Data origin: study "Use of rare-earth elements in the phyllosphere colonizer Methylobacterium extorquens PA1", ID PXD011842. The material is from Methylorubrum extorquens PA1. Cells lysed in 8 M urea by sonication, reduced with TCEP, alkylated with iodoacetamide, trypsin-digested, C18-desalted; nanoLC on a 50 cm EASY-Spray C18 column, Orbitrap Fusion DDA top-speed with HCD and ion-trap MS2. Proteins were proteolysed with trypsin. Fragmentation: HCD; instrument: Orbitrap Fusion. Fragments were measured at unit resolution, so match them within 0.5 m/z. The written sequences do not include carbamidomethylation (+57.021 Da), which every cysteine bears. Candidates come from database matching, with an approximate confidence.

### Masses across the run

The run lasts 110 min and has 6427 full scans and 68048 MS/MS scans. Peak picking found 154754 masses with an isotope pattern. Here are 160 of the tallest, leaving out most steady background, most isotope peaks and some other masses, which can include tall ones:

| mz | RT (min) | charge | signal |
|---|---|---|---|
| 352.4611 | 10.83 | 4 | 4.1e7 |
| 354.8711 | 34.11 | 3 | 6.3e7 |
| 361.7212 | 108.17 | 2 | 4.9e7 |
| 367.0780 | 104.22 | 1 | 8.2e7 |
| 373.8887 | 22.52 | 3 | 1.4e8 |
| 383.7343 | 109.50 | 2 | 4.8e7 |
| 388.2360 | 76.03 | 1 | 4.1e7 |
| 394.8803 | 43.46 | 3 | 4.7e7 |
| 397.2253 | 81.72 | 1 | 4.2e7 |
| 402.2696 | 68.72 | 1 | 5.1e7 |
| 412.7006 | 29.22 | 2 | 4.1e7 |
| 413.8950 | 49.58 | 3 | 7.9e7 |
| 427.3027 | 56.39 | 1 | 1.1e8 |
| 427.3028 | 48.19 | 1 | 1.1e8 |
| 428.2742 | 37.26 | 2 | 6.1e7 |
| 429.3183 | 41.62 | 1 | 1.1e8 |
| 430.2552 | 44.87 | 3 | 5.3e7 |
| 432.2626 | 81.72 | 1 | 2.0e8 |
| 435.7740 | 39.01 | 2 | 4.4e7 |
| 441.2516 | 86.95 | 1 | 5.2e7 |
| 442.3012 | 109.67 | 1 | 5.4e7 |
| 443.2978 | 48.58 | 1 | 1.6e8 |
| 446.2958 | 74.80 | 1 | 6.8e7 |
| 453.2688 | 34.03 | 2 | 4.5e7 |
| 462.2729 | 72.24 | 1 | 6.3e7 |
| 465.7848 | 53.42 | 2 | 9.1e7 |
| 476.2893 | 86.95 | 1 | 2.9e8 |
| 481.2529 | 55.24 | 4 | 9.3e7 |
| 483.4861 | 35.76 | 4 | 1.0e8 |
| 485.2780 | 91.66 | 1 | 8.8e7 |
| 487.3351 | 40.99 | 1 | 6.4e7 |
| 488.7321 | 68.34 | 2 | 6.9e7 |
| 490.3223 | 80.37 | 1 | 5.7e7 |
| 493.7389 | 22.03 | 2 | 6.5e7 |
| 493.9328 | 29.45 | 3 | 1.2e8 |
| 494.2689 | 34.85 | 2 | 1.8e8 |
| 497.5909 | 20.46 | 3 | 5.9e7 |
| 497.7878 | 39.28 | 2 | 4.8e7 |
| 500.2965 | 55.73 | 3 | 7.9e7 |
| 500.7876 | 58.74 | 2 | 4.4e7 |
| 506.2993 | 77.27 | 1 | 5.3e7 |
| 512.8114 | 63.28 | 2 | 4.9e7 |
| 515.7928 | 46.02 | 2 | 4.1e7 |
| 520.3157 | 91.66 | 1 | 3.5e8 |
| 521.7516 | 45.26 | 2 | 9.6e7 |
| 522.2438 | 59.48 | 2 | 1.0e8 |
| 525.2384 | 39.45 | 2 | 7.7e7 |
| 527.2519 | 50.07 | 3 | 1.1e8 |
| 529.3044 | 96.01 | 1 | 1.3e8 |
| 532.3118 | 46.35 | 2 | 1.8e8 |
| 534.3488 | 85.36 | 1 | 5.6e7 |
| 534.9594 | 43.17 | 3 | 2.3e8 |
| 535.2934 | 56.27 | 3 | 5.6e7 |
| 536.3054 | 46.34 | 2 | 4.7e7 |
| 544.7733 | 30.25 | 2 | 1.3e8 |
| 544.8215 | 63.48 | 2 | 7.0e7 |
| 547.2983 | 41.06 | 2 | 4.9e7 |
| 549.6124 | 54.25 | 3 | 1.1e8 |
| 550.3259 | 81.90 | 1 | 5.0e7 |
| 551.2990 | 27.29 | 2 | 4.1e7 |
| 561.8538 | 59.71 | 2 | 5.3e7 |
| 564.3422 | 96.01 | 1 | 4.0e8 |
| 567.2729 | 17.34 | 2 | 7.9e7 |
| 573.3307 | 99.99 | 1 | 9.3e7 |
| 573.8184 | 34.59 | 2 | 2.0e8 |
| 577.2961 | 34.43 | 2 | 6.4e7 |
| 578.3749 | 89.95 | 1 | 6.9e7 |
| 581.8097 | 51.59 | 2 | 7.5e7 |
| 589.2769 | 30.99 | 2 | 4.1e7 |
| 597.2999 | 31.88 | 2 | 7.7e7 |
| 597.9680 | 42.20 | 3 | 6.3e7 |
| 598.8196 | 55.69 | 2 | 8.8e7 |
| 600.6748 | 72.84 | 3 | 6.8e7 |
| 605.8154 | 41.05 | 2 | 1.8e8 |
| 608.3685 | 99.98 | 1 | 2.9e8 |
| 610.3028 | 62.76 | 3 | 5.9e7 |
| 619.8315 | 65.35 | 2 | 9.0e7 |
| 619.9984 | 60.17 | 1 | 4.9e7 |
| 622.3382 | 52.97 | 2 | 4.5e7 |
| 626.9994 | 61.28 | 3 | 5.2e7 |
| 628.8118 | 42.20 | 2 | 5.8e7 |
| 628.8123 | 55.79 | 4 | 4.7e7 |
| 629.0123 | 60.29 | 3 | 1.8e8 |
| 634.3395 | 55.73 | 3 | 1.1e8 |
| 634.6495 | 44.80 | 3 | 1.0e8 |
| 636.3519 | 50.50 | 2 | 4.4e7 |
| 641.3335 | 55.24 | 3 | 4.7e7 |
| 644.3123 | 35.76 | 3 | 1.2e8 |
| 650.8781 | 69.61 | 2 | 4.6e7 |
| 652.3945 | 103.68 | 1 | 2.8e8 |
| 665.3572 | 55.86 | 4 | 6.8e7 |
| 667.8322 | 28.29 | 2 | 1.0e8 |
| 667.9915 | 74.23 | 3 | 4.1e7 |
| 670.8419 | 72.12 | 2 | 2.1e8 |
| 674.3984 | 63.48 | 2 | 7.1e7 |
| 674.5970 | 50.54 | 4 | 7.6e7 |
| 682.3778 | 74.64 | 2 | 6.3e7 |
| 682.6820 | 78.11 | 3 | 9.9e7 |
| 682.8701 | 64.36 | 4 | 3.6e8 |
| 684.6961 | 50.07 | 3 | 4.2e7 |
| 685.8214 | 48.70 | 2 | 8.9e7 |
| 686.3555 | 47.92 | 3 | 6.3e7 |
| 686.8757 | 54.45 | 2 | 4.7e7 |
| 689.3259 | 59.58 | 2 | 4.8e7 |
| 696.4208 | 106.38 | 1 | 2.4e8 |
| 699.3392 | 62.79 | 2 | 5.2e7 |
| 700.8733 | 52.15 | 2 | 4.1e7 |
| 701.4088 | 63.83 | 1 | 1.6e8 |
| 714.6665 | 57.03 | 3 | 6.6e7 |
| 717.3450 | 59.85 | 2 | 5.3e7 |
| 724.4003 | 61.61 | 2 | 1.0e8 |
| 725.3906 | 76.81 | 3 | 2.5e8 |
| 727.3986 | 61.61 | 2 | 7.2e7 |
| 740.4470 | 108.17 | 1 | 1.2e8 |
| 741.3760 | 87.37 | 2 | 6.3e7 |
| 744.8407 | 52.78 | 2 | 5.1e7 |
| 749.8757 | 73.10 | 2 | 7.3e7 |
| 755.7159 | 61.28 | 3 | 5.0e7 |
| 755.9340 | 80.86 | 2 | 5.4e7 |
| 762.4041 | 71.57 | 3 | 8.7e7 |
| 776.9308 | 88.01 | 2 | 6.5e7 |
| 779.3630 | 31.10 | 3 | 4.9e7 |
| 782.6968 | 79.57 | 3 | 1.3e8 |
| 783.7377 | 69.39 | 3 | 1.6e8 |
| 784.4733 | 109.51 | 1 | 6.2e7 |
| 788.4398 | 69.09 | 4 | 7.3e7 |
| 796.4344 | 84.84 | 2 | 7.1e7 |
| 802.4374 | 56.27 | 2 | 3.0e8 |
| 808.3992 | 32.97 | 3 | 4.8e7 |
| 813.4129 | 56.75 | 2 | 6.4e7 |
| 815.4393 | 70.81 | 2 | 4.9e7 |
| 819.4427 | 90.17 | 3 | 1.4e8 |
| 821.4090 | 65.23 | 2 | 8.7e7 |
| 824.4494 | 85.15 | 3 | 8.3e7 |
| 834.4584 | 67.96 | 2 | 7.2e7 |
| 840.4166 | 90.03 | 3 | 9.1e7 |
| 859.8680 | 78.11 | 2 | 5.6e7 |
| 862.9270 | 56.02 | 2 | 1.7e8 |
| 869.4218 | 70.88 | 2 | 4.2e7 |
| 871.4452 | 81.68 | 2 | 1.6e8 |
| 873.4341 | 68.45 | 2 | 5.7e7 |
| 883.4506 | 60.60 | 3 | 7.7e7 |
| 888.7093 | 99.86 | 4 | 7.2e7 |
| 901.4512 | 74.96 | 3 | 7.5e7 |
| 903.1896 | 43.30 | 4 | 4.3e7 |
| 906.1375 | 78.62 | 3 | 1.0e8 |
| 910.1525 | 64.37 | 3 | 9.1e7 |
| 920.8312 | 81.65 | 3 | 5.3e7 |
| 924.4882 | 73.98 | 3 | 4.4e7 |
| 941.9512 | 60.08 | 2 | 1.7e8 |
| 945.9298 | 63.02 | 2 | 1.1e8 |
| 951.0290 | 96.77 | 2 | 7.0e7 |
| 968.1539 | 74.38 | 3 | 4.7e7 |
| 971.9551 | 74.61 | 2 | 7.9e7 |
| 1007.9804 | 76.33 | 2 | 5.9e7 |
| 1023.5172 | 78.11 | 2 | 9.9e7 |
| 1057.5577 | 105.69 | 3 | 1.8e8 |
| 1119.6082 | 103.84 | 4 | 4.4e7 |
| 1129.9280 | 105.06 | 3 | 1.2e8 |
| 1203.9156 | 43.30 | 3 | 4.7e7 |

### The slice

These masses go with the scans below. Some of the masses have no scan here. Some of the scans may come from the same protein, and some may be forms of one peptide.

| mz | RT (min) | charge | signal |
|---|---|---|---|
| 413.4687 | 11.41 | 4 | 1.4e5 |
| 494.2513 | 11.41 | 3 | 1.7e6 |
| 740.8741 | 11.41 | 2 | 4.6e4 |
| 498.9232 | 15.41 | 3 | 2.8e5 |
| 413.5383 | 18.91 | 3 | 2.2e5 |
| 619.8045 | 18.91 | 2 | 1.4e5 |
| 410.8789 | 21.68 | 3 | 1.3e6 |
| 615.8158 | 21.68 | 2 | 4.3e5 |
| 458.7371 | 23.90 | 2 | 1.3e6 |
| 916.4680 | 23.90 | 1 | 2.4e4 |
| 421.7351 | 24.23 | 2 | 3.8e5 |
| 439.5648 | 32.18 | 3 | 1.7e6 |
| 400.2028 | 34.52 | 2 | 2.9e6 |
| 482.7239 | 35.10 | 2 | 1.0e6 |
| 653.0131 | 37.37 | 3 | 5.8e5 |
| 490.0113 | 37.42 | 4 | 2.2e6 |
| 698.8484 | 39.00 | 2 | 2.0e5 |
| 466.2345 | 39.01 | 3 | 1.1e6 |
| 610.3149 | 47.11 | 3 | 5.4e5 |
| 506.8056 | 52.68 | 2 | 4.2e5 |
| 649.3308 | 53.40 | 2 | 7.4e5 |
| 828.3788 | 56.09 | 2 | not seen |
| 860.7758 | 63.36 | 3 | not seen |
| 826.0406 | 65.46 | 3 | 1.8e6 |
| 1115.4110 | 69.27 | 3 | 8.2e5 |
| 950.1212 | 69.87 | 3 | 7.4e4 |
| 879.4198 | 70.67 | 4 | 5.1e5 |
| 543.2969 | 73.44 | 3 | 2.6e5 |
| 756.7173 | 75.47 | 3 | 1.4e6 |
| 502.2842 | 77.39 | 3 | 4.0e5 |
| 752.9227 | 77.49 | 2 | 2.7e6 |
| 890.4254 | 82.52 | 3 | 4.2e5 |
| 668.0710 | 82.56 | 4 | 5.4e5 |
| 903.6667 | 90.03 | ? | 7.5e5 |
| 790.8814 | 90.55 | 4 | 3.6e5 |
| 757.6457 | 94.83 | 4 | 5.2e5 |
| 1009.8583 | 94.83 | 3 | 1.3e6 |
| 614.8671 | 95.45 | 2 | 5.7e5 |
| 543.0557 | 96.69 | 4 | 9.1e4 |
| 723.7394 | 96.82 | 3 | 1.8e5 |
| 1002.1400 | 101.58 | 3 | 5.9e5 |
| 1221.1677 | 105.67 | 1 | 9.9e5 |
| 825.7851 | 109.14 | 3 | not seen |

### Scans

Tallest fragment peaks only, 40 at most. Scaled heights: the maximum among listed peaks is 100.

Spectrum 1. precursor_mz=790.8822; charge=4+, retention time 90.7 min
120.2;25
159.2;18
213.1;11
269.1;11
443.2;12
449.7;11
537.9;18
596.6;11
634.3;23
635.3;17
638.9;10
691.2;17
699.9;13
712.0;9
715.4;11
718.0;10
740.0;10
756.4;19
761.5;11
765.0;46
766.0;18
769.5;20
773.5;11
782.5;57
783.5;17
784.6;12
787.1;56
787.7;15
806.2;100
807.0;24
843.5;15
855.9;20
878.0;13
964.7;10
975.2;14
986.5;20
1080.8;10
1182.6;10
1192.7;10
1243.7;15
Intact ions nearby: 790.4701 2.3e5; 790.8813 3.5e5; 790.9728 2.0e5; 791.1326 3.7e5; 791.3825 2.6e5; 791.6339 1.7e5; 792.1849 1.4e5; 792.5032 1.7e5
Best match: RAYGWPEDSEFLVPDGVYDTFADGIGKR
Confidence in the match: 0.90
Source protein: Transketolase (Mchl_4964, B7KTA9, Methylorubrum extorquens)
Peaks accounted for:
y9+	964.7
y13++	699.9
y15++	806.2
y15+++	537.9
y16++	855.9
b5+	634.3
b8+	975.2
b10++	596.6
b7-NH3+ or y23+++	843.5
immonium F	120.2
immonium W	159.2

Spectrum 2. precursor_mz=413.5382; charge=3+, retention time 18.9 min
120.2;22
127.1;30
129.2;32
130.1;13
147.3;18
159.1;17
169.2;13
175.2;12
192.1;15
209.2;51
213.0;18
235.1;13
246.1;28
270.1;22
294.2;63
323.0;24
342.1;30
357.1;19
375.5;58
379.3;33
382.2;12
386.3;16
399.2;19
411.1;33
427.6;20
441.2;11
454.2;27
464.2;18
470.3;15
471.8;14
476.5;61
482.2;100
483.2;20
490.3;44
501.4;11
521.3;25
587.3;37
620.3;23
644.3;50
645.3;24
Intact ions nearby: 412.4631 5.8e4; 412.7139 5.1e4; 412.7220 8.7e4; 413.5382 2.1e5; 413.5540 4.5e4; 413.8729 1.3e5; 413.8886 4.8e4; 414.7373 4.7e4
Best match: AHSDALGPDEVK
Confidence in the match: 0.99
Source protein: Transketolase (Mchl_4964, B7KTA9, Methylorubrum extorquens)
Peaks accounted for:
y1+	147.3
y4+	490.3
y5+	587.3
y5++	294.2
y6+	644.3
y6++	323.0
y7++	379.3
b2+	209.2
b4+	411.1
b5+	482.2
b8++	375.5
y1-H2O+	129.2
b5-H2O+	464.2
a5+	454.2
b5+ isotope	483.2
y6+ isotope	645.3

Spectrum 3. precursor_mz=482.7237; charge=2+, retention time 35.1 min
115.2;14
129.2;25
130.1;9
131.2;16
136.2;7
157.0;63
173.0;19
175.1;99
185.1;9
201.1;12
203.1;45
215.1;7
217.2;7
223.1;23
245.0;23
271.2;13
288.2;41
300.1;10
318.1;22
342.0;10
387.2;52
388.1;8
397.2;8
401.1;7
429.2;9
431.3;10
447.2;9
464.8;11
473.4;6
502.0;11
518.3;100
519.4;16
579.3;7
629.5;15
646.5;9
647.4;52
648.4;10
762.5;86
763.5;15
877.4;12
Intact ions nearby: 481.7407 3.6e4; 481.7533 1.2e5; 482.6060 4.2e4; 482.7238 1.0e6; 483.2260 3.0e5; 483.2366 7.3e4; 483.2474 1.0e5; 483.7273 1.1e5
Best match: SDDEMVLR
Confidence in the match: 0.99
Source protein: 2-hydroxyhepta-2,4-diene-1,7-dioate isomerase (BK022_11600, A0A1S1P5R6, Methylorubrum extorquens)
Peaks accounted for:
y2+	288.2
y3+	387.2
y4+	518.3
y5+	647.4
y6+	762.5
y7+	877.4
b2+	203.1
b3+	318.1
b4+	447.2
y2-NH3+	271.2
b2-H2O+	185.1
b3-H2O+	300.1
y1+ or a2+	175.1
y3+ isotope	388.1
y4+ isotope	519.4
y5+ isotope	648.4
y6+ isotope	763.5

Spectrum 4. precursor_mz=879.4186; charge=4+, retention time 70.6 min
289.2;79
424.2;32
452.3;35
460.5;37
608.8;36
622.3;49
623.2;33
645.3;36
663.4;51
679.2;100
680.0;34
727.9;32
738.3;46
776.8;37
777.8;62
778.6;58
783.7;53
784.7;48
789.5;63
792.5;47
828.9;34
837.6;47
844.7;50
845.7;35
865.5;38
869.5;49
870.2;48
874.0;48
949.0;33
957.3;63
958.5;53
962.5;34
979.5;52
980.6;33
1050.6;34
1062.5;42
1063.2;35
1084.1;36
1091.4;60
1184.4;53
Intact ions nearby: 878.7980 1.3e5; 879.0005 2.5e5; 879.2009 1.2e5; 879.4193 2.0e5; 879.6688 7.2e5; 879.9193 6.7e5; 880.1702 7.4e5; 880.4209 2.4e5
Best match: TPGHPEYHFTTGVETTTGPLGQGVANSVGMAMGGR
Confidence in the match: 0.90
Source protein: Transketolase (Mchl_4964, B7KTA9, Methylorubrum extorquens)
Peaks accounted for:
y3+	289.2
y6+	622.3
y7+	679.2
y9+	865.5
y10+	979.5
y11+	1050.6
b8++	460.5
b12++	663.4
b18++	957.3
b20++	1062.5
b21++	1091.4
b21+++	727.9
y7+ isotope	680.0
y10+ isotope	980.6

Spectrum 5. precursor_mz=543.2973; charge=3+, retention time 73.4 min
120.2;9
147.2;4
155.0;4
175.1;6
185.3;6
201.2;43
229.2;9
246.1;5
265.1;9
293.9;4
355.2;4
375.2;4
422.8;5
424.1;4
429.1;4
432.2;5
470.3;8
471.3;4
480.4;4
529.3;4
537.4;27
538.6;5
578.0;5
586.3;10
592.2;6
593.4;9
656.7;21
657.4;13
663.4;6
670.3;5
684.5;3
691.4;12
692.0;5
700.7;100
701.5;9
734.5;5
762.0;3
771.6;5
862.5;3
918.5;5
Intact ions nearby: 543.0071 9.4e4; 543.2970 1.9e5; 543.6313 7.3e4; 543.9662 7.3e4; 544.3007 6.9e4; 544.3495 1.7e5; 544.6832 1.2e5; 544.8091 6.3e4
Best match: DLSGTLRDLAGPGLSR
Confidence in the match: 0.99
Source protein: 2-hydroxyhepta-2,4-diene-1,7-dioate isomerase (BK022_11600, A0A1S1P5R6, Methylorubrum extorquens)
Peaks accounted for:
y1+	175.1
y3+	375.2
y4+	432.2
y5+	529.3
y5++	265.1
y6+	586.3
y7+	657.4
y11++	578.0
y13++	656.7
y14++	700.7
b2+	229.2
y14-H2O++	691.4
b4-H2O+	355.2
a2+	201.2
parent-H2O+++	537.4

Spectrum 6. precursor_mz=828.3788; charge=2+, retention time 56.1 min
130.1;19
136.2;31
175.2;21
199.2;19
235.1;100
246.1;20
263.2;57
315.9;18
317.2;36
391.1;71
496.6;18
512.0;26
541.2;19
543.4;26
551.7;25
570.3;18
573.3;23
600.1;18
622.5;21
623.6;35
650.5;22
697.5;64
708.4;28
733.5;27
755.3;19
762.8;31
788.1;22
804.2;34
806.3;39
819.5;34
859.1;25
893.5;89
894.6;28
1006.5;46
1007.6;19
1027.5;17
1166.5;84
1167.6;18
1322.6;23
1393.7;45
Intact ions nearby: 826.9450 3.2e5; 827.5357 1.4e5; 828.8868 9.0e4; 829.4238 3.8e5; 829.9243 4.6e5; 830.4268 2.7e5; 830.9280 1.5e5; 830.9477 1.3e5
Best match: YVAGVCICNDLSER
Confidence in the match: 0.99
Source protein: 2-hydroxyhepta-2,4-diene-1,7-dioate isomerase (BK022_11600, A0A1S1P5R6, Methylorubrum extorquens)
Peaks accounted for:
y1+	175.2
y3+	391.1
y6+	733.5
y7+	893.5
y8+	1006.5
y9+	1166.5
y11+	1322.6
y12+	1393.7
y12++	697.5
b2+	263.2
b6+	650.5
a2+	235.1
parent-H2O++	819.5
y7+ isotope	894.6
y8+ isotope	1007.6
y9+ isotope	1167.6

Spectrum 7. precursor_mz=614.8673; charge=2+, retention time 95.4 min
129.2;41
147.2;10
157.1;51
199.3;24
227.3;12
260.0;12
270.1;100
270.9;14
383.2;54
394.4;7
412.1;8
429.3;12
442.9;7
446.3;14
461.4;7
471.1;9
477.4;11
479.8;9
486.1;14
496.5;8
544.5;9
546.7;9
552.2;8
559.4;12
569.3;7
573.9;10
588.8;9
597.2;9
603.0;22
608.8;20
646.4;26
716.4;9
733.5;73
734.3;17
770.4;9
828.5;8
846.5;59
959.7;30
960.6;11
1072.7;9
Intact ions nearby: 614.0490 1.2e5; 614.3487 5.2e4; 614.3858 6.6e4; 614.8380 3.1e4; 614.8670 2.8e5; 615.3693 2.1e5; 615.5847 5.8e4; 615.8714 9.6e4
Best match: RLLETGEVALK
Confidence in the match: 0.99
Source protein: AraC family transcriptional regulator (BK022_23445, A0A1S1NVV1, Methylorubrum extorquens)
Peaks accounted for:
y1+	147.2
y2+	260.0
y5+	559.4
y8+	846.5
y9+	959.7
y10+	1072.7
b2+	270.1
b3+	383.2
y8-H2O+	828.5
a1+	129.2
y9+ isotope	960.6

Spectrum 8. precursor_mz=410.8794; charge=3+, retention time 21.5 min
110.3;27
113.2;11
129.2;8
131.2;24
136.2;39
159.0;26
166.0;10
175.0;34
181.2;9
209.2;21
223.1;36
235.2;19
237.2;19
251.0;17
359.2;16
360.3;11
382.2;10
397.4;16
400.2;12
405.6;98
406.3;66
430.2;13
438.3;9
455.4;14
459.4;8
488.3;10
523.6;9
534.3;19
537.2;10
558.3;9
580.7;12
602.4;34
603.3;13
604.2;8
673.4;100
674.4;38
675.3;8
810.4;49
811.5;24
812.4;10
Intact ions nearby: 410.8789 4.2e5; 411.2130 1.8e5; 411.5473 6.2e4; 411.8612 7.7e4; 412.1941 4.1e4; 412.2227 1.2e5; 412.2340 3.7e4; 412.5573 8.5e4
Best match: ASYVHANEALR
Confidence in the match: 0.99
Source protein: 2-hydroxyhepta-2,4-diene-1,7-dioate isomerase (BK022_11600, A0A1S1P5R6, Methylorubrum extorquens)
Peaks accounted for:
y1+	175.0
y3+	359.2
y4+	488.3
y5+	602.4
y6+	673.4
y7+	810.4
y7++	405.6
y8++	455.4
y9++	537.2
y10++	580.7
b2+	159.0
b5+	558.3
immonium H	110.3
immonium Y	136.2
y5+ isotope	603.3
y6+ isotope	674.4
y7+ isotope	811.5

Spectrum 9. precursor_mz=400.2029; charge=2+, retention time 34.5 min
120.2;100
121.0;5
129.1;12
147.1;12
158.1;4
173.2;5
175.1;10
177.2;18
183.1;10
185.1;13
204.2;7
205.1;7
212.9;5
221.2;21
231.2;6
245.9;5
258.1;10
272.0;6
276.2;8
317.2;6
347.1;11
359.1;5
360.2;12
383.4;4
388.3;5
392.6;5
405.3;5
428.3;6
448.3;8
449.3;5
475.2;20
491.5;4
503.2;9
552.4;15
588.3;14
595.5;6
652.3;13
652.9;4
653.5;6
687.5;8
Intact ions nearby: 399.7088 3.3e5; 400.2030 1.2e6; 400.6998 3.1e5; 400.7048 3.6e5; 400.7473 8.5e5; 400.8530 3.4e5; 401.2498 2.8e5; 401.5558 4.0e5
Best match: FGFTAEK
Confidence in the match: 0.95
Source protein: Transketolase (Mchl_4964, B7KTA9, Methylorubrum extorquens)
Peaks accounted for:
y1+	147.1
y2+	276.2
y3+	347.1
y4+	448.3
y5+	595.5
y6+	652.3
y1-H2O+	129.1
y2-H2O+	258.1
a2+	177.2

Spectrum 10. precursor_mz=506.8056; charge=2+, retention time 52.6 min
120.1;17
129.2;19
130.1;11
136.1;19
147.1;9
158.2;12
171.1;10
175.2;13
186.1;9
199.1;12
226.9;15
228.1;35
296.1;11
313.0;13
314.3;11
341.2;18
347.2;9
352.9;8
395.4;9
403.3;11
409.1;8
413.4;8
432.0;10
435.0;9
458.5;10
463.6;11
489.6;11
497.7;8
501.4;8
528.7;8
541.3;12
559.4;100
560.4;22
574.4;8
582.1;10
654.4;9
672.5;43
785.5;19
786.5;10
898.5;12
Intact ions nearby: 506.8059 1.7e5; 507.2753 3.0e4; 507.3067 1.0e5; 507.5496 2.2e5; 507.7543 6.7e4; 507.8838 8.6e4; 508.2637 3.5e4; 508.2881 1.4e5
Best match: GGIIIPDTVK
Confidence in the match: 0.99
Source protein: a variant or close relative of Co-chaperonin GroES (groES, B7KWC2, Methylorubrum extorquens)
Peaks accounted for:
y1+	147.1
y3+	347.2
y5+	559.4
y6+	672.5
y7+	785.5
y8+	898.5
b3+	228.1
b4+	341.2
y5-H2O+	541.3
y6-H2O+	654.4
parent-H2O++	497.7
y5+ isotope	560.4
y7+ isotope	786.5

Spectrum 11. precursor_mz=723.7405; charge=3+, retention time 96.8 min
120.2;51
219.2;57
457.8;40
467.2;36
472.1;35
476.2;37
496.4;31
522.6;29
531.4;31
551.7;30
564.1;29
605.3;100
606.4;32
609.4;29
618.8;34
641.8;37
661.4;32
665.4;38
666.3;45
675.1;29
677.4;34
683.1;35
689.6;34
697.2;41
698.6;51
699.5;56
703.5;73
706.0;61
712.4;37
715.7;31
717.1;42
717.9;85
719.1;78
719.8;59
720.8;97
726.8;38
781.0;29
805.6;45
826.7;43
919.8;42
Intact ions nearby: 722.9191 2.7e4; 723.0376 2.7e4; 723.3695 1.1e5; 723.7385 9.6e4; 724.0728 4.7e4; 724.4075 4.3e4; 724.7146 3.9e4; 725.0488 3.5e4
Best match: FVLSAGHASMLLYGLLHLAR
Confidence in the match: 0.85
Source protein: Transketolase (Mchl_4964, B7KTA9, Methylorubrum extorquens)
Peaks accounted for:
y4+	496.4
y5+	609.4
y15++	826.7
y19+++	675.1
b7+	712.4
b15++	781.0
a2+	219.2
parent-H2O+++	717.9
immonium F	120.2

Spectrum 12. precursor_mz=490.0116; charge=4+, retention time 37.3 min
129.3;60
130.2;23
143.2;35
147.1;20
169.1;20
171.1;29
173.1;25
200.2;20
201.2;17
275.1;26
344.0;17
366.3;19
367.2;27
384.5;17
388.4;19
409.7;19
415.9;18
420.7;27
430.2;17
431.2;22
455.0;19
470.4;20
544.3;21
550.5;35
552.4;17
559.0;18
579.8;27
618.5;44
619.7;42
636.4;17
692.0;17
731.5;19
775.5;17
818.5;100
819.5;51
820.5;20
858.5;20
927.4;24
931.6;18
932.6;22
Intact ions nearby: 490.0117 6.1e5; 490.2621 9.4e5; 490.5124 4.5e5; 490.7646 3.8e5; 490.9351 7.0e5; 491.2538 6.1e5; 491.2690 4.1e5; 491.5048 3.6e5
Best match: VAEKDGGNSPAISLDDIKK
Confidence in the match: 0.99
Source protein: Transketolase (Mchl_4964, B7KTA9, Methylorubrum extorquens)
Peaks accounted for:
y1+	147.1
y2+	275.1
y3+	388.4
y5+	618.5
y6+	731.5
y6++	366.3
y7+	818.5
y7++	409.7
y8+	931.6
y10++	550.5
b2+	171.1
b9+	858.5
y1-H2O+	129.3
b9-H2O++	420.7
a2+	143.2
y7+ isotope	819.5

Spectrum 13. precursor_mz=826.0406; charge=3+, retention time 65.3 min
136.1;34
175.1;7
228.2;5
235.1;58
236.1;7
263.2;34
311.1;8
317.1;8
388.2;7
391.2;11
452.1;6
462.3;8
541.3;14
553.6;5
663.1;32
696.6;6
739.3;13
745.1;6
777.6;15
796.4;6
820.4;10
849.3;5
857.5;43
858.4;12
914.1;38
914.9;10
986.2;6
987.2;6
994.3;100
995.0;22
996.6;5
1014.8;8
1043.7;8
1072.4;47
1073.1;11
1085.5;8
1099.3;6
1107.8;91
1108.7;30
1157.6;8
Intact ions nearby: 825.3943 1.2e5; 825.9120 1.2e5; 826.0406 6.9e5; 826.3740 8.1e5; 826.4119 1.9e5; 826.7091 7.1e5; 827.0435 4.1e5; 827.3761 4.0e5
Against scan 6, the neutral mass is about 820.36 Da heavier. Shared peaks include scan 6's b2+ and y1+. Shifted by that mass, divided by the ion's charge: scan 6's y12++ to 1107.8 (y18++ here).
Best match: YVAGVCICNDLSEREFQMER
Confidence in the match: 0.99
Source protein: 2-hydroxyhepta-2,4-diene-1,7-dioate isomerase (BK022_11600, A0A1S1P5R6, Methylorubrum extorquens)
Peaks accounted for:
y1+	175.1
y12++	777.6
y13++	857.5
y14++	914.1
y15++	994.3
y16++	1043.7
y17++	1072.4
y18++	1107.8
b2+	263.2
b4+	391.2
a2+	235.1
y10++ or y15+++	663.1
parent-H2O+++	820.4
immonium Y	136.1

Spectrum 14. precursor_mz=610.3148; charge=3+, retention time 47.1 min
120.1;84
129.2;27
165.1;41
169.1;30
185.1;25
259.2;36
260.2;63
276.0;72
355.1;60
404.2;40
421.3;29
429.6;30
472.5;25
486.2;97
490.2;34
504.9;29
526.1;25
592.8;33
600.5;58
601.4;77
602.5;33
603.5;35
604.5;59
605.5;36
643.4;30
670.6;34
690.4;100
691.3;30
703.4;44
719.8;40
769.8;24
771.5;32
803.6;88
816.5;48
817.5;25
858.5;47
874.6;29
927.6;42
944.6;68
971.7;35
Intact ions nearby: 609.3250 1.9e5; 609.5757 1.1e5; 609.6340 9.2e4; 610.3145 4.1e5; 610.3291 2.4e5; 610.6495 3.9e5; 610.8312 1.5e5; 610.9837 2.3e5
Relative to scan 12, this peptide measures about 128.09 Da lighter. Recurring here: that scan's b9+. Moved by the same mass, divided by the ion's charge: scan 12's y3+ to 260.2 (y2+ here), y6+ to 603.5 (y5+ here), y7+ to 690.4 (y6+ here), y8+ to 803.6 (y7+ here), y10++ to 486.2 (y9++ here).
Best match: VAEKDGGNSPAISLDDIK
Confidence in the match: 0.99
Source protein: Transketolase (Mchl_4964, B7KTA9, Methylorubrum extorquens)
Peaks accounted for:
y2+	260.2
y5+	603.5
y6+	690.4
y7+	803.6
y8+	874.6
y9+	971.7
y9++	486.2
b6+	600.5
b8+	771.5
b9+	858.5
b14++	670.6
y1-H2O+	129.2
b11-H2O++ or y15-H2O+++	504.9
parent-H2O+++	604.5
y6+ isotope	691.3

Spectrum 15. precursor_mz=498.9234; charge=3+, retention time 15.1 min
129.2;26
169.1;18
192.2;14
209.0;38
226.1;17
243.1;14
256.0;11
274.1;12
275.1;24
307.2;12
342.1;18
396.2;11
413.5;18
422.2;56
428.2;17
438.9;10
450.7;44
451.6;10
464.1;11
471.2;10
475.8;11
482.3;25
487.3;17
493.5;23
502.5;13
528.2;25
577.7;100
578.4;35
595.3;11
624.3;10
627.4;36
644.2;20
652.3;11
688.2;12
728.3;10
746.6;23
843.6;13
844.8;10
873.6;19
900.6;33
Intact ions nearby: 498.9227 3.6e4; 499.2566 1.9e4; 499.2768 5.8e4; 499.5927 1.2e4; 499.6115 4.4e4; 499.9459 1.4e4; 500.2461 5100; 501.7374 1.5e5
Compared with scan 2, the neutral mass is about 256.16 Da heavier. Shared peaks include that scan's b2+ and b5+. Moved by the same mass, divided by the ion's charge: scan 2's y4+ to 746.6 (y7+ here), y5+ to 843.6 (y8+ here), y5++ to 422.2 (y8++ here), y6+ to 900.6 (y9+ here), y6++ to 450.7 (y9++ here).
Best match: AHSDALGPDEVKGAK
Confidence in the match: 0.99
Source protein: Transketolase (Mchl_4964, B7KTA9, Methylorubrum extorquens)
Peaks accounted for:
y3+	275.1
y5+	502.5
y7+	746.6
y8+	843.6
y8++	422.2
y9+	900.6
y9++	450.7
y13++	644.2
b2+	209.0
b5+	482.3
b6+	595.3
b7+	652.3
y1-H2O+	129.2
y8-H2O++	413.5

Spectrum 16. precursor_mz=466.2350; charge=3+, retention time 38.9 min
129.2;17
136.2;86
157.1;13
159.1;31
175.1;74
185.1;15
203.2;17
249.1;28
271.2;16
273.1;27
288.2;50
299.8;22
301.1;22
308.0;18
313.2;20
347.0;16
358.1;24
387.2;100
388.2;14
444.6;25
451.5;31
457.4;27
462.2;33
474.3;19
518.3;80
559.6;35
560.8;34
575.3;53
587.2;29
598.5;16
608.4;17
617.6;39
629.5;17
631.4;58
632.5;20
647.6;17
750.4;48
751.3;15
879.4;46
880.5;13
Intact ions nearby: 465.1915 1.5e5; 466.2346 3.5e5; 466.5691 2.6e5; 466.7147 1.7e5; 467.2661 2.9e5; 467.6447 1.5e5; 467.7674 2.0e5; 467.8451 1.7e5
Relative to scan 3, the neutral mass is about 432.25 Da heavier. The peaks in common include that scan's y2+, y3+ and y4+. Moved by the same mass: that scan's b3+ to 750.4 (b6+ here), b4+ to 879.4 (b7+ here).
Best match: YLRSDDEMVLR
Confidence in the match: 0.99
Source protein: 2-hydroxyhepta-2,4-diene-1,7-dioate isomerase (BK022_11600, A0A1S1P5R6, Methylorubrum extorquens)
Peaks accounted for:
y1+	175.1
y2+	288.2
y3+	387.2
y4+	518.3
y10++	617.6
b6+	750.4
b7+	879.4
y1-H2O+	157.1
y2-NH3+	271.2
y10-H2O++	608.4
a2+	249.1
immonium Y	136.2
y3+ isotope	388.2
b6+ isotope	751.3
b7+ isotope	880.5

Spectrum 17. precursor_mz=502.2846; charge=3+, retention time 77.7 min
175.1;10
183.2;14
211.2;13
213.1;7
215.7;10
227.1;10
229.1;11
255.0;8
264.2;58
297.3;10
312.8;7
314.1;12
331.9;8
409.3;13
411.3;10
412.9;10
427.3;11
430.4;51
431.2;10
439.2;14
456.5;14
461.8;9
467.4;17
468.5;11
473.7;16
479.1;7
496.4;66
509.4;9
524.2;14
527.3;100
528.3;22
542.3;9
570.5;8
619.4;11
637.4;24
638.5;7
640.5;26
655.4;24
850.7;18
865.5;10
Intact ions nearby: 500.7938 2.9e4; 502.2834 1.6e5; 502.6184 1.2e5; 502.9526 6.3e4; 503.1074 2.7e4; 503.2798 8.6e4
Best match: IDPESLPLLPPGTR
Confidence in the match: 0.99
Source protein: 2-hydroxyhepta-2,4-diene-1,7-dioate isomerase (BK022_11600, A0A1S1P5R6, Methylorubrum extorquens)
Peaks accounted for:
y1+	175.1
y4+	430.4
y4++	215.7
y5+	527.3
y5++	264.2
y6+	640.5
y8+	850.7
b2+	229.1
b5+	542.3
b6+	655.4
b8+	865.5
y5-H2O+	509.4
b2-H2O+	211.2
b6-H2O+	637.4
a4+	427.3
parent-H2O+++	496.4
y4+ isotope	431.2
y5+ isotope	528.3
b6-H2O+ isotope	638.5

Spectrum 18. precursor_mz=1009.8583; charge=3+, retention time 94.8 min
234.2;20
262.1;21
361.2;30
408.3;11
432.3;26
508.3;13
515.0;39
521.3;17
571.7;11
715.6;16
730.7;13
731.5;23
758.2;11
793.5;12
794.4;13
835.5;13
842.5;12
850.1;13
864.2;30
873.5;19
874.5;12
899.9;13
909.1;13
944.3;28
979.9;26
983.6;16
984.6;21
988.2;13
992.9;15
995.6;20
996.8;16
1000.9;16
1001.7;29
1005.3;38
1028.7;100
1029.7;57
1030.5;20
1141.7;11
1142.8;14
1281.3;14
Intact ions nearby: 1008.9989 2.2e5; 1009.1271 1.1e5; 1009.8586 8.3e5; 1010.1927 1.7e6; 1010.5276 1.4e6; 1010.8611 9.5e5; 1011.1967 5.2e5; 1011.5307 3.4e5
Best match: NFVAIGLNYADHAAETGAAIPAEPIIFNK
Confidence in the match: 0.90
Source protein: 2-hydroxyhepta-2,4-diene-1,7-dioate isomerase (BK022_11600, A0A1S1P5R6, Methylorubrum extorquens)
Peaks accounted for:
y3+	408.3
y4+	521.3
y6+	731.5
y9+	1028.7
y9++	515.0
y10+	1141.7
y10++	571.7
b2+	262.1
b3+	361.2
b4+	432.3
b15++	794.4
b19++	944.3
b20++	1000.9
y7-H2O+	842.5
b16-H2O++	835.5
a2+	234.2
y9+ isotope	1029.7

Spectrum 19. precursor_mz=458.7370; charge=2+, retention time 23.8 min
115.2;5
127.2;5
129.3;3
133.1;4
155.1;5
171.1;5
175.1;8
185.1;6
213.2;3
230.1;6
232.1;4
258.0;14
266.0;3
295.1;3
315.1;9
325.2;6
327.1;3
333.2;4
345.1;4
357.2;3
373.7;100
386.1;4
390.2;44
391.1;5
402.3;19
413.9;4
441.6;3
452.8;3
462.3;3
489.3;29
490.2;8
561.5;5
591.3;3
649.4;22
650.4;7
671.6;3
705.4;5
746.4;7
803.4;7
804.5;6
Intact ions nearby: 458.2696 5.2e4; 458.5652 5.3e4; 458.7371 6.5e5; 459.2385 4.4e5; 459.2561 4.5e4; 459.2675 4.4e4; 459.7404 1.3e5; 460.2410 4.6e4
Best match: LGPCVGGTR
Confidence in the match: 0.99
Source protein: 2-hydroxyhepta-2,4-diene-1,7-dioate isomerase (BK022_11600, A0A1S1P5R6, Methylorubrum extorquens)
Peaks accounted for:
y1+	175.1
y3+	333.2
y4+	390.2
y5+	489.3
y6+	649.4
y6++	325.2
y7+	746.4
y7++	373.7
y8+	803.4
y8++	402.3
b2+	171.1
y3-H2O+	315.1
y4+ isotope	391.1
y5+ isotope	490.2
y6+ isotope	650.4

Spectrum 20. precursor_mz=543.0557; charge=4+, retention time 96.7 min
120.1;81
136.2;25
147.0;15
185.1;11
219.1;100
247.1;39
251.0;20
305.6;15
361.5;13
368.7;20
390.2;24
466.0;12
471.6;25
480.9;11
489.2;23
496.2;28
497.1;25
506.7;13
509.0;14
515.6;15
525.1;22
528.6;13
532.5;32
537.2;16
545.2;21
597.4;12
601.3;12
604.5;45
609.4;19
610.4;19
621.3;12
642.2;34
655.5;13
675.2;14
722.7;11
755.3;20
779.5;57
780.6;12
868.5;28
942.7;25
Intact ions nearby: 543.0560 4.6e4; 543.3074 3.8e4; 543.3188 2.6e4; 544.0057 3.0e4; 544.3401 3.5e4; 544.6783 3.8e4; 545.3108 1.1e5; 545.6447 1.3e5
Best match: FVLSAGHASMLLYGLLHLAR
Confidence in the match: 0.99
Source protein: Transketolase (Mchl_4964, B7KTA9, Methylorubrum extorquens)
Peaks accounted for:
y4+	496.2
y5+	609.4
y6+	722.7
y7+	779.5
y8+	942.7
y9++	528.6
y14+++	532.5
b2+	247.1
a2+	219.1
b17+++ or y17+++	604.5
immonium F	120.1
immonium Y	136.2
y7+ isotope	780.6

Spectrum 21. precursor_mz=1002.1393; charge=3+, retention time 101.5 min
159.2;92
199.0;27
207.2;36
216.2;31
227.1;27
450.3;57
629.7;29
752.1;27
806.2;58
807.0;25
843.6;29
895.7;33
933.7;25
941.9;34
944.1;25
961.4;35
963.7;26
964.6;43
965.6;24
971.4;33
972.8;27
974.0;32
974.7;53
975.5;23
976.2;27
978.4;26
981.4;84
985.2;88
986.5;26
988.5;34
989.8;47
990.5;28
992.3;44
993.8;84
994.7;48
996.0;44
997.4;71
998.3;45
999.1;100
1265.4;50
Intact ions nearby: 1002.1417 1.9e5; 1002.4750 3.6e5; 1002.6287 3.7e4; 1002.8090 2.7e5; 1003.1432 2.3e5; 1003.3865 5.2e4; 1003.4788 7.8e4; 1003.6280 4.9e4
Best match: AYGWPEDSEFLVPDGVYDTFADGIGKR
Confidence in the match: 0.60
Source protein: Transketolase (Mchl_4964, B7KTA9, Methylorubrum extorquens), if the peptide is right
Peaks accounted for:
y9+	964.6
y15++	806.2
b17++	963.7
a2+	207.2
y26-H2O+++ or y26-NH3+++	972.8
immonium W	159.2
y9+ isotope	965.6

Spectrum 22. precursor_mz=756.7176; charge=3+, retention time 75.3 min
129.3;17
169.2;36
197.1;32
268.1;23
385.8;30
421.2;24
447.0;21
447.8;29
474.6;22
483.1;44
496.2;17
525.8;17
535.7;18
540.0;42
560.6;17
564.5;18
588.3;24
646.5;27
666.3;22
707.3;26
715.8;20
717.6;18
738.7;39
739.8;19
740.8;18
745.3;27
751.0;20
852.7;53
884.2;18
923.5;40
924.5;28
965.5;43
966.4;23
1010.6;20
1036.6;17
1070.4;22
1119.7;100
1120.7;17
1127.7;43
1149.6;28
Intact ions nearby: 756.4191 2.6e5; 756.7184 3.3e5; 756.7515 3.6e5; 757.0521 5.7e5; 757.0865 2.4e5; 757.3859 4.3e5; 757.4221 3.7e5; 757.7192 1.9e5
Best match: ANSGHAGAPMALAPVAYTLWNR
Confidence in the match: 0.90
Source protein: Transketolase (Mchl_4964, B7KTA9, Methylorubrum extorquens)
Peaks accounted for:
y4+	588.3
y7+	923.5
y9+	1119.7
b8+	666.3
b10++	447.8
b11+	965.5
b11++	483.1
b12++	540.0
b13+	1149.6
parent-H2O+++	751.0
y7+ isotope	924.5
b11+ isotope	966.4
y9+ isotope	1120.7

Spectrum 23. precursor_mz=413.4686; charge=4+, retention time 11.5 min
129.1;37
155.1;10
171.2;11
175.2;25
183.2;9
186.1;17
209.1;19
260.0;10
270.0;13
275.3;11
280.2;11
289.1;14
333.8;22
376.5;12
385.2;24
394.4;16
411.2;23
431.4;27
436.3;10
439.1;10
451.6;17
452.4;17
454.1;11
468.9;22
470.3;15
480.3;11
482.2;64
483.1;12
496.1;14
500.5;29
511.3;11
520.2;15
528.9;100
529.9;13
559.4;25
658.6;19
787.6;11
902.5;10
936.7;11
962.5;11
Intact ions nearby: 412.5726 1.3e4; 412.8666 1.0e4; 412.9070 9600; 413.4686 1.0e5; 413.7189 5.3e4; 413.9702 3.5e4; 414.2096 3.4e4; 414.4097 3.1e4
Relative to scan 15, the neutral mass is about 156.10 Da heavier. The peaks in common include scan 15's b2+ and b5+. Shifted by that mass, divided by the ion's charge: that scan's y3+ to 431.4 (y4+ here), y5+ to 658.6 (y6+ here), y7+ to 902.5 (y8+ here), y8++ to 500.5 (y9++ here), y9++ to 528.9 (y10++ here).
Best match: AHSDALGPDEVKGAKR
Confidence in the match: 0.99
Source protein: Transketolase (Mchl_4964, B7KTA9, Methylorubrum extorquens)
Peaks accounted for:
y1+	175.2
y4+	431.4
y5+	559.4
y5++	280.2
y6+	658.6
y7+	787.6
y7++	394.4
y8+	902.5
y9++	500.5
y10++	528.9
b2+	209.1
b4+	411.2
b5+	482.2
b5+ isotope	483.1

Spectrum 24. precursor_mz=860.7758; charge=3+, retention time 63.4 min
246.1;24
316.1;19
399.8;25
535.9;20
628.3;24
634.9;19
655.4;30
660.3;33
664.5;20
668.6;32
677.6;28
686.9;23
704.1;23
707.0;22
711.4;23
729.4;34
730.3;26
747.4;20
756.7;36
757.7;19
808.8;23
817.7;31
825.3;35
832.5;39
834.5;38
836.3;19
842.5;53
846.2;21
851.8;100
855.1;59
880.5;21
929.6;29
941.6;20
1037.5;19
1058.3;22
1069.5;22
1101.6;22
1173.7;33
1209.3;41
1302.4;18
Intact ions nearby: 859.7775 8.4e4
Best match: YAGSSGSIVGM[Oxidation]HTFGASAPIKDLLGK
Confidence in the match: 0.60
Source protein: Transketolase (Mchl_4964, B7KTA9, Methylorubrum extorquens), if the peptide is right
Peaks accounted for:
y16++	851.8
y18++	929.6
y20+++	686.9
y21++	1058.3
y22++	1101.6
y24++	1173.7
y25++	1209.3
y6-H2O+	655.4
parent-H2O+++	855.1

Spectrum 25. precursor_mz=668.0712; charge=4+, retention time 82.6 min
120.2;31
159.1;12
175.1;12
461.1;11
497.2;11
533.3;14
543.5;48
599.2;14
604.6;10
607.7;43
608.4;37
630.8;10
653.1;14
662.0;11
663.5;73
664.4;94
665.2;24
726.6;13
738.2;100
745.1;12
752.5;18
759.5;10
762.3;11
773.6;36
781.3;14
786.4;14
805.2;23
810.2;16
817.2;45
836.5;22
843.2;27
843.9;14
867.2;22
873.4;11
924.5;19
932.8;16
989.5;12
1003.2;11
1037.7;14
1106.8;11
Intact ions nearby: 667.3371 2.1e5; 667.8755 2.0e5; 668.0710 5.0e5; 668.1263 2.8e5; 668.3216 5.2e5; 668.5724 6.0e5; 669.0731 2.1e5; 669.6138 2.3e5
Best match: AADAEHAEELSAFLEGRLPEGWDR
Confidence in the match: 0.99
Source protein: Transketolase (Mchl_4964, B7KTA9, Methylorubrum extorquens)
Peaks accounted for:
y1+	175.1
y4+	533.3
y6+	759.5
y9++	543.5
y12++	738.2
y13++	773.6
y14++	817.2
y15++	873.4
y20+++	781.3
y21+++	805.2
y22+++	843.2
y23+++	867.2
b9+	924.5
b10+	1037.7
y19++ or b11-H2O+	1106.8
immonium F	120.2
immonium W	159.1

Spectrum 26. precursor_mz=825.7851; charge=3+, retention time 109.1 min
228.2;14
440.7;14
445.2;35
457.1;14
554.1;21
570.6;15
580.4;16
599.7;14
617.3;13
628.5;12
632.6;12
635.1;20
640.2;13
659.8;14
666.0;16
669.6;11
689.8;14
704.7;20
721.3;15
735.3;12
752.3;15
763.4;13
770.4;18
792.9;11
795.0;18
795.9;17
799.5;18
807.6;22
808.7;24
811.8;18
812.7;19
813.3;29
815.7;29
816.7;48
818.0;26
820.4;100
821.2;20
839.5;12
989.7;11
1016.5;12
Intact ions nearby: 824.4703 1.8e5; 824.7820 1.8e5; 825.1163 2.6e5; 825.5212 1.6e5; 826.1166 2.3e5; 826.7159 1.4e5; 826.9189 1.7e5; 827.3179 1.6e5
Best match: [Carbamyl]-VLNAIAQHVPFLLGGSADLAPSNK
Confidence in the match: 0.40
Source protein: Transketolase (Mchl_4964, B7KTA9, Methylorubrum extorquens), if the peptide is right
Peaks accounted for:
y4+	445.2
y11+	1016.5
b5+	554.1
b9+	989.7
b11++	617.3
a2+	228.2

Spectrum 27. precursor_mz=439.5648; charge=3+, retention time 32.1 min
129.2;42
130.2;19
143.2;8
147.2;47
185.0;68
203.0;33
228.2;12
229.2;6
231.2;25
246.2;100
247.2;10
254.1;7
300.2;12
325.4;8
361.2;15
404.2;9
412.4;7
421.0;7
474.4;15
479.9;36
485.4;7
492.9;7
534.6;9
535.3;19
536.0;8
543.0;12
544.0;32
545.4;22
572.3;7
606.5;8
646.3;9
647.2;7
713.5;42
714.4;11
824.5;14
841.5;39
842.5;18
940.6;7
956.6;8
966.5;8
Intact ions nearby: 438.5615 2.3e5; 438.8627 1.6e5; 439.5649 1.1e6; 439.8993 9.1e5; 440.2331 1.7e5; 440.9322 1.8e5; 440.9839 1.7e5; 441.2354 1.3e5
Best match: DDQGRVTALDVK
Confidence in the match: 0.99
Source protein: Co-chaperonin GroES (groES, B7KWC2, Methylorubrum extorquens)
Peaks accounted for:
y1+	147.2
y2+	246.2
y3+	361.2
y4+	474.4
y5+	545.4
y6+	646.3
y9++	479.9
y10++	544.0
b2+	231.2
b5+	572.3
b9+	956.6
y1-H2O+	129.2
y2-H2O+	228.2
y9-H2O+	940.6
a2+	203.0

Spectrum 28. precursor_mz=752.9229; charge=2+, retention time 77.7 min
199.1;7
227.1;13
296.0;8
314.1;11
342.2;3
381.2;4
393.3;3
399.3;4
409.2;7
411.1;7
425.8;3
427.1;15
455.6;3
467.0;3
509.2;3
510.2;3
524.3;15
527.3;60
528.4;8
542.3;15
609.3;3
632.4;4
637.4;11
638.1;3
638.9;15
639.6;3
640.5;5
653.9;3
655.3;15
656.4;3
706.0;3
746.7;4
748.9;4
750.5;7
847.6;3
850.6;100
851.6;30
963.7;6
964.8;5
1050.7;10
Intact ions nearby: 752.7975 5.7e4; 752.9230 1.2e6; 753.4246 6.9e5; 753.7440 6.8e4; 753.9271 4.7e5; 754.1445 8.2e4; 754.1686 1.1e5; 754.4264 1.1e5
The same neutral mass as scan 17, at another charge and at about the same time. The peaks in common include that scan's b5+, b6+, y5+, y6+ and y8+.
Best match: IDPESLPLLPPGTR
Confidence in the match: 0.90
Source protein: 2-hydroxyhepta-2,4-diene-1,7-dioate isomerase (BK022_11600, A0A1S1P5R6, Methylorubrum extorquens)
Peaks accounted for:
y5+	527.3
y6+	640.5
y8+	850.6
y8++	425.8
y9+	963.7
y10+	1050.7
y12++	638.9
b5+	542.3
b6+	655.3
b5-H2O+	524.3
b6-H2O+	637.4
b8-H2O+	847.6
y5+ isotope	528.4
b6+ isotope	656.4
y8+ isotope	851.6

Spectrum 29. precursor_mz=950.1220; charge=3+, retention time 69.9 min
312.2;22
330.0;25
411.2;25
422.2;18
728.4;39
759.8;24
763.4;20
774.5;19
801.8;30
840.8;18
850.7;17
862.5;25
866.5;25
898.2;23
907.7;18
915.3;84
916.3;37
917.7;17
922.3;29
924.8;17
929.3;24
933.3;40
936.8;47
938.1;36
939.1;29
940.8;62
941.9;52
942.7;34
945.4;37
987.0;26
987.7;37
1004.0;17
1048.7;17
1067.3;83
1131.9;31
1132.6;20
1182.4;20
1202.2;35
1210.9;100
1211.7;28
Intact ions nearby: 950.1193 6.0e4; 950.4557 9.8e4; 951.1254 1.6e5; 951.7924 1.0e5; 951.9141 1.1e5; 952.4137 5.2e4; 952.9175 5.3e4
Best match: IDTVGTECGSPEEARAEAIVTAGEMVR
Confidence in the match: 0.90
Source protein: DUF6894 domain-containing protein (KEC54_02450, A0AAX3WJL7, Methylorubrum extorquens)
Peaks accounted for:
y7+	763.4
y8+	862.5
y16++	866.5
y17++	915.3
y19++	987.0
y20++	1067.3
y21++	1131.9
y22++	1182.4
y23++	1210.9
y24+++	840.8
b3+	330.0
b9+	933.3
b3-H2O+	312.2
b4-H2O+	411.2
y15++ or b15++	801.8

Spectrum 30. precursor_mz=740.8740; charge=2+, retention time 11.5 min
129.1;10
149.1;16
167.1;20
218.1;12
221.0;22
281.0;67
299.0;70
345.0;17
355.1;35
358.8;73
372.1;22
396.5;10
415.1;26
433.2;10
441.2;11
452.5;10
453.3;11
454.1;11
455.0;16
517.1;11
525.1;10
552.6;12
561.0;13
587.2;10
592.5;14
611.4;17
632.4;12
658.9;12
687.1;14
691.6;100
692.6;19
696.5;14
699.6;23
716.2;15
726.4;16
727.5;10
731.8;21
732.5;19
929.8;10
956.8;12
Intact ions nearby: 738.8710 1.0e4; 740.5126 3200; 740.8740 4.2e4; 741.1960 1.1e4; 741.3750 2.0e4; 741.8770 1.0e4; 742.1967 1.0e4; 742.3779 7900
Best match: HGASGDEKPGLVDAK
Confidence in the match: 0.60
Source protein: 2-hydroxyhepta-2,4-diene-1,7-dioate isomerase (BK022_11600, A0A1S1P5R6, Methylorubrum extorquens), if the peptide is right
Peaks accounted for:
y2+	218.1
y7+	699.6
y9+	956.8
b6+	525.1
y1-H2O+	129.1
a2+	167.1
parent-H2O++	731.8

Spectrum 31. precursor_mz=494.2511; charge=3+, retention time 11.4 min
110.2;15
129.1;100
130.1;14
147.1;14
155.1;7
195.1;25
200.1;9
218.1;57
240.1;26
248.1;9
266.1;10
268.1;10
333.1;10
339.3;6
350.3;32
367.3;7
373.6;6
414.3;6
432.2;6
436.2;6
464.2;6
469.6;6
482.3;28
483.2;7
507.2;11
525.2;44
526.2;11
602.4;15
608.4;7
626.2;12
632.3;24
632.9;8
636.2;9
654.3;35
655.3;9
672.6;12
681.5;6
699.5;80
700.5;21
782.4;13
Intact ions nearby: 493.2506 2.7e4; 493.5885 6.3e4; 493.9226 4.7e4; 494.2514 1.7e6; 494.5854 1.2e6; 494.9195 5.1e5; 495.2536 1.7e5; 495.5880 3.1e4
Best match: HGASGDEKPGLVDAK
Confidence in the match: 0.99
Source protein: 2-hydroxyhepta-2,4-diene-1,7-dioate isomerase (BK022_11600, A0A1S1P5R6, Methylorubrum extorquens)
Peaks accounted for:
y1+	147.1
y2+	218.1
y3+	333.1
y4+	432.2
y6+	602.4
y7+	699.5
y7++	350.3
y12++	608.4
y14++	672.6
b2+	195.1
b3+	266.1
b6+	525.2
b7+	654.3
b8+	782.4
b13++	632.3
y1-H2O+	129.1
y2-H2O+	200.1
b3-H2O+	248.1
b6-H2O+	507.2
b7-H2O+	636.2
b6+ isotope	526.2
b7+ isotope	655.3
y7+ isotope	700.5

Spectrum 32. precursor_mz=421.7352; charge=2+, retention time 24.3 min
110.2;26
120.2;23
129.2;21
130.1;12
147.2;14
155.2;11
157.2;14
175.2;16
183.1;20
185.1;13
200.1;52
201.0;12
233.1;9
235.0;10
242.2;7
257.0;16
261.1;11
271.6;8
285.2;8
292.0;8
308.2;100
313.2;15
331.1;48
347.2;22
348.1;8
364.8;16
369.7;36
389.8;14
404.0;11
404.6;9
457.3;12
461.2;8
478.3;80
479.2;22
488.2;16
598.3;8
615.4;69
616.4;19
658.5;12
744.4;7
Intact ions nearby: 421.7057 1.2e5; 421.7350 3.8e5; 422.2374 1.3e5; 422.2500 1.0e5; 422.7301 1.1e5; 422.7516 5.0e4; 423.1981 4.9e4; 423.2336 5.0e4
Best match: NIHFGVR
Confidence in the match: 0.90
Source protein: Transketolase (Mchl_4964, B7KTA9, Methylorubrum extorquens)
Peaks accounted for:
y1+	175.2
y3+	331.1
y4+	478.3
y5+	615.4
y5++	308.2
y1-H2O+	157.2
y3-H2O+	313.2
y4-NH3+	461.2
y5-NH3+	598.3
b3-H2O+	347.2
a2+	200.1
immonium H	110.2
immonium F	120.2
y4+ isotope	479.2
y5+ isotope	616.4

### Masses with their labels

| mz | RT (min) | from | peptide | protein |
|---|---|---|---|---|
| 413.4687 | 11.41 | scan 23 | AHSDALGPDEVKGAKR | Transketolase (B7KTA9) |
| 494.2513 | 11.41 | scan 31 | HGASGDEKPGLVDAK | 2-hydroxyhepta-2,4-diene-1,7-dioate isomerase (A0A1S1P5R6) |
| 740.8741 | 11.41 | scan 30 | HGASGDEKPGLVDAK (uncertain) | 2-hydroxyhepta-2,4-diene-1,7-dioate isomerase (A0A1S1P5R6), if the peptide is right |
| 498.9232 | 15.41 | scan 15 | AHSDALGPDEVKGAK | Transketolase (B7KTA9) |
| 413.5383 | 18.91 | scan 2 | AHSDALGPDEVK | Transketolase (B7KTA9) |
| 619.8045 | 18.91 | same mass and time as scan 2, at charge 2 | AHSDALGPDEVK | Transketolase (B7KTA9) |
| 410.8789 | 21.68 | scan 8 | ASYVHANEALR | 2-hydroxyhepta-2,4-diene-1,7-dioate isomerase (A0A1S1P5R6) |
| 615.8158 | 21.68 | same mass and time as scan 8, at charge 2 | ASYVHANEALR | 2-hydroxyhepta-2,4-diene-1,7-dioate isomerase (A0A1S1P5R6) |
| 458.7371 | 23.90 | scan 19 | LGPCVGGTR | 2-hydroxyhepta-2,4-diene-1,7-dioate isomerase (A0A1S1P5R6) |
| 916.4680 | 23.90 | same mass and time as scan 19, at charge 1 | LGPCVGGTR | 2-hydroxyhepta-2,4-diene-1,7-dioate isomerase (A0A1S1P5R6) |
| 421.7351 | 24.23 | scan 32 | NIHFGVR | Transketolase (B7KTA9) |
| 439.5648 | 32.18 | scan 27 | DDQGRVTALDVK | groES |
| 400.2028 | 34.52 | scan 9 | FGFTAEK | Transketolase (B7KTA9) |
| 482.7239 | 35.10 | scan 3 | SDDEMVLR | 2-hydroxyhepta-2,4-diene-1,7-dioate isomerase (A0A1S1P5R6) |
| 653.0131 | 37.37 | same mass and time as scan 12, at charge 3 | VAEKDGGNSPAISLDDIKK | Transketolase (B7KTA9) |
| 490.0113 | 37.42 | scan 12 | VAEKDGGNSPAISLDDIKK | Transketolase (B7KTA9) |
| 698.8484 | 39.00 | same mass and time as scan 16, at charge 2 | YLRSDDEMVLR | 2-hydroxyhepta-2,4-diene-1,7-dioate isomerase (A0A1S1P5R6) |
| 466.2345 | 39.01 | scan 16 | YLRSDDEMVLR | 2-hydroxyhepta-2,4-diene-1,7-dioate isomerase (A0A1S1P5R6) |
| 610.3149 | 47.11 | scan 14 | VAEKDGGNSPAISLDDIK | Transketolase (B7KTA9) |
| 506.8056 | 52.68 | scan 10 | GGIIIPDTVK | a variant or close relative of groES |
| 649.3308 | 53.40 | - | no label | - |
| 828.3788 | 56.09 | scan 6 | YVAGVCICNDLSER | 2-hydroxyhepta-2,4-diene-1,7-dioate isomerase (A0A1S1P5R6) |
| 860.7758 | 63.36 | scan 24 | YAGSSGSIVGM[Oxidation]HTFGASAPIKDLLGK (uncertain) | Transketolase (B7KTA9), if the peptide is right |
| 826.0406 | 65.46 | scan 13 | YVAGVCICNDLSEREFQMER | 2-hydroxyhepta-2,4-diene-1,7-dioate isomerase (A0A1S1P5R6) |
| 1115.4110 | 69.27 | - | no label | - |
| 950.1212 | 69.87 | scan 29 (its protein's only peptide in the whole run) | IDTVGTECGSPEEARAEAIVTAGEMVR | DUF6894 domain-containing protein (A0AAX3WJL7) (rests on one peptide) |
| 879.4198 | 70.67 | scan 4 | TPGHPEYHFTTGVETTTGPLGQGVANSVGMAMGGR | Transketolase (B7KTA9) |
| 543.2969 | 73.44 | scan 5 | DLSGTLRDLAGPGLSR | 2-hydroxyhepta-2,4-diene-1,7-dioate isomerase (A0A1S1P5R6) |
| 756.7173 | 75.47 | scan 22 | ANSGHAGAPMALAPVAYTLWNR | Transketolase (B7KTA9) |
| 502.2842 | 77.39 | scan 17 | IDPESLPLLPPGTR | 2-hydroxyhepta-2,4-diene-1,7-dioate isomerase (A0A1S1P5R6) |
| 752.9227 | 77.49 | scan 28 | IDPESLPLLPPGTR | 2-hydroxyhepta-2,4-diene-1,7-dioate isomerase (A0A1S1P5R6) |
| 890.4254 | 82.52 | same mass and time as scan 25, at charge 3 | AADAEHAEELSAFLEGRLPEGWDR | Transketolase (B7KTA9) |
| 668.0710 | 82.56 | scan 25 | AADAEHAEELSAFLEGRLPEGWDR | Transketolase (B7KTA9) |
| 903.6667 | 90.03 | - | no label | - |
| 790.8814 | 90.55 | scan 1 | RAYGWPEDSEFLVPDGVYDTFADGIGKR | Transketolase (B7KTA9) |
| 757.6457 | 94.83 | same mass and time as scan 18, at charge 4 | NFVAIGLNYADHAAETGAAIPAEPIIFNK | 2-hydroxyhepta-2,4-diene-1,7-dioate isomerase (A0A1S1P5R6) |
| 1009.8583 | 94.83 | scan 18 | NFVAIGLNYADHAAETGAAIPAEPIIFNK | 2-hydroxyhepta-2,4-diene-1,7-dioate isomerase (A0A1S1P5R6) |
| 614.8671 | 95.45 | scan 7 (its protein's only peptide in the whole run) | RLLETGEVALK | AraC family transcriptional regulator (A0A1S1NVV1) (rests on one peptide) |
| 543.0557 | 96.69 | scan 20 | FVLSAGHASMLLYGLLHLAR | Transketolase (B7KTA9) |
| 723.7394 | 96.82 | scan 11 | FVLSAGHASMLLYGLLHLAR | Transketolase (B7KTA9) |
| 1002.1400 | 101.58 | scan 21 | AYGWPEDSEFLVPDGVYDTFADGIGKR (uncertain) | Transketolase (B7KTA9), if the peptide is right |
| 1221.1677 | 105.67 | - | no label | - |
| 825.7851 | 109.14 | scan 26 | [Carbamyl]-VLNAIAQHVPFLLGGSADLAPSNK (only a guess) | Transketolase (B7KTA9), if the peptide is right |

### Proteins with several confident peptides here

- Scans 1, 2, 4, 9, 11, 12, 14, 15, 20, 22, 23, 25 and 32: 12 peptides of Transketolase (Mchl_4964, B7KTA9, Methylorubrum extorquens). These scans cover residues 34-55, 72-110, 118-152, 281-323, 340-363, 427-433 and 671-677 of its 691 residues. Scans 21, 24 and 26 may belong here too.
- Scans 3, 5, 6, 8, 13, 16, 17, 18, 19, 28 and 31: 10 peptides of 2-hydroxyhepta-2,4-diene-1,7-dioate isomerase (BK022_11600, A0A1S1P5R6, Methylorubrum extorquens). These scans cover residues 6-20, 25-40, 49-100, 135-165 and 256-266 of its 294 residues. Scan 30 may belong here too.
- Scans 10 and 27: 2 peptides of Co-chaperonin GroES (groES, B7KWC2, Methylorubrum extorquens) or of its close relatives.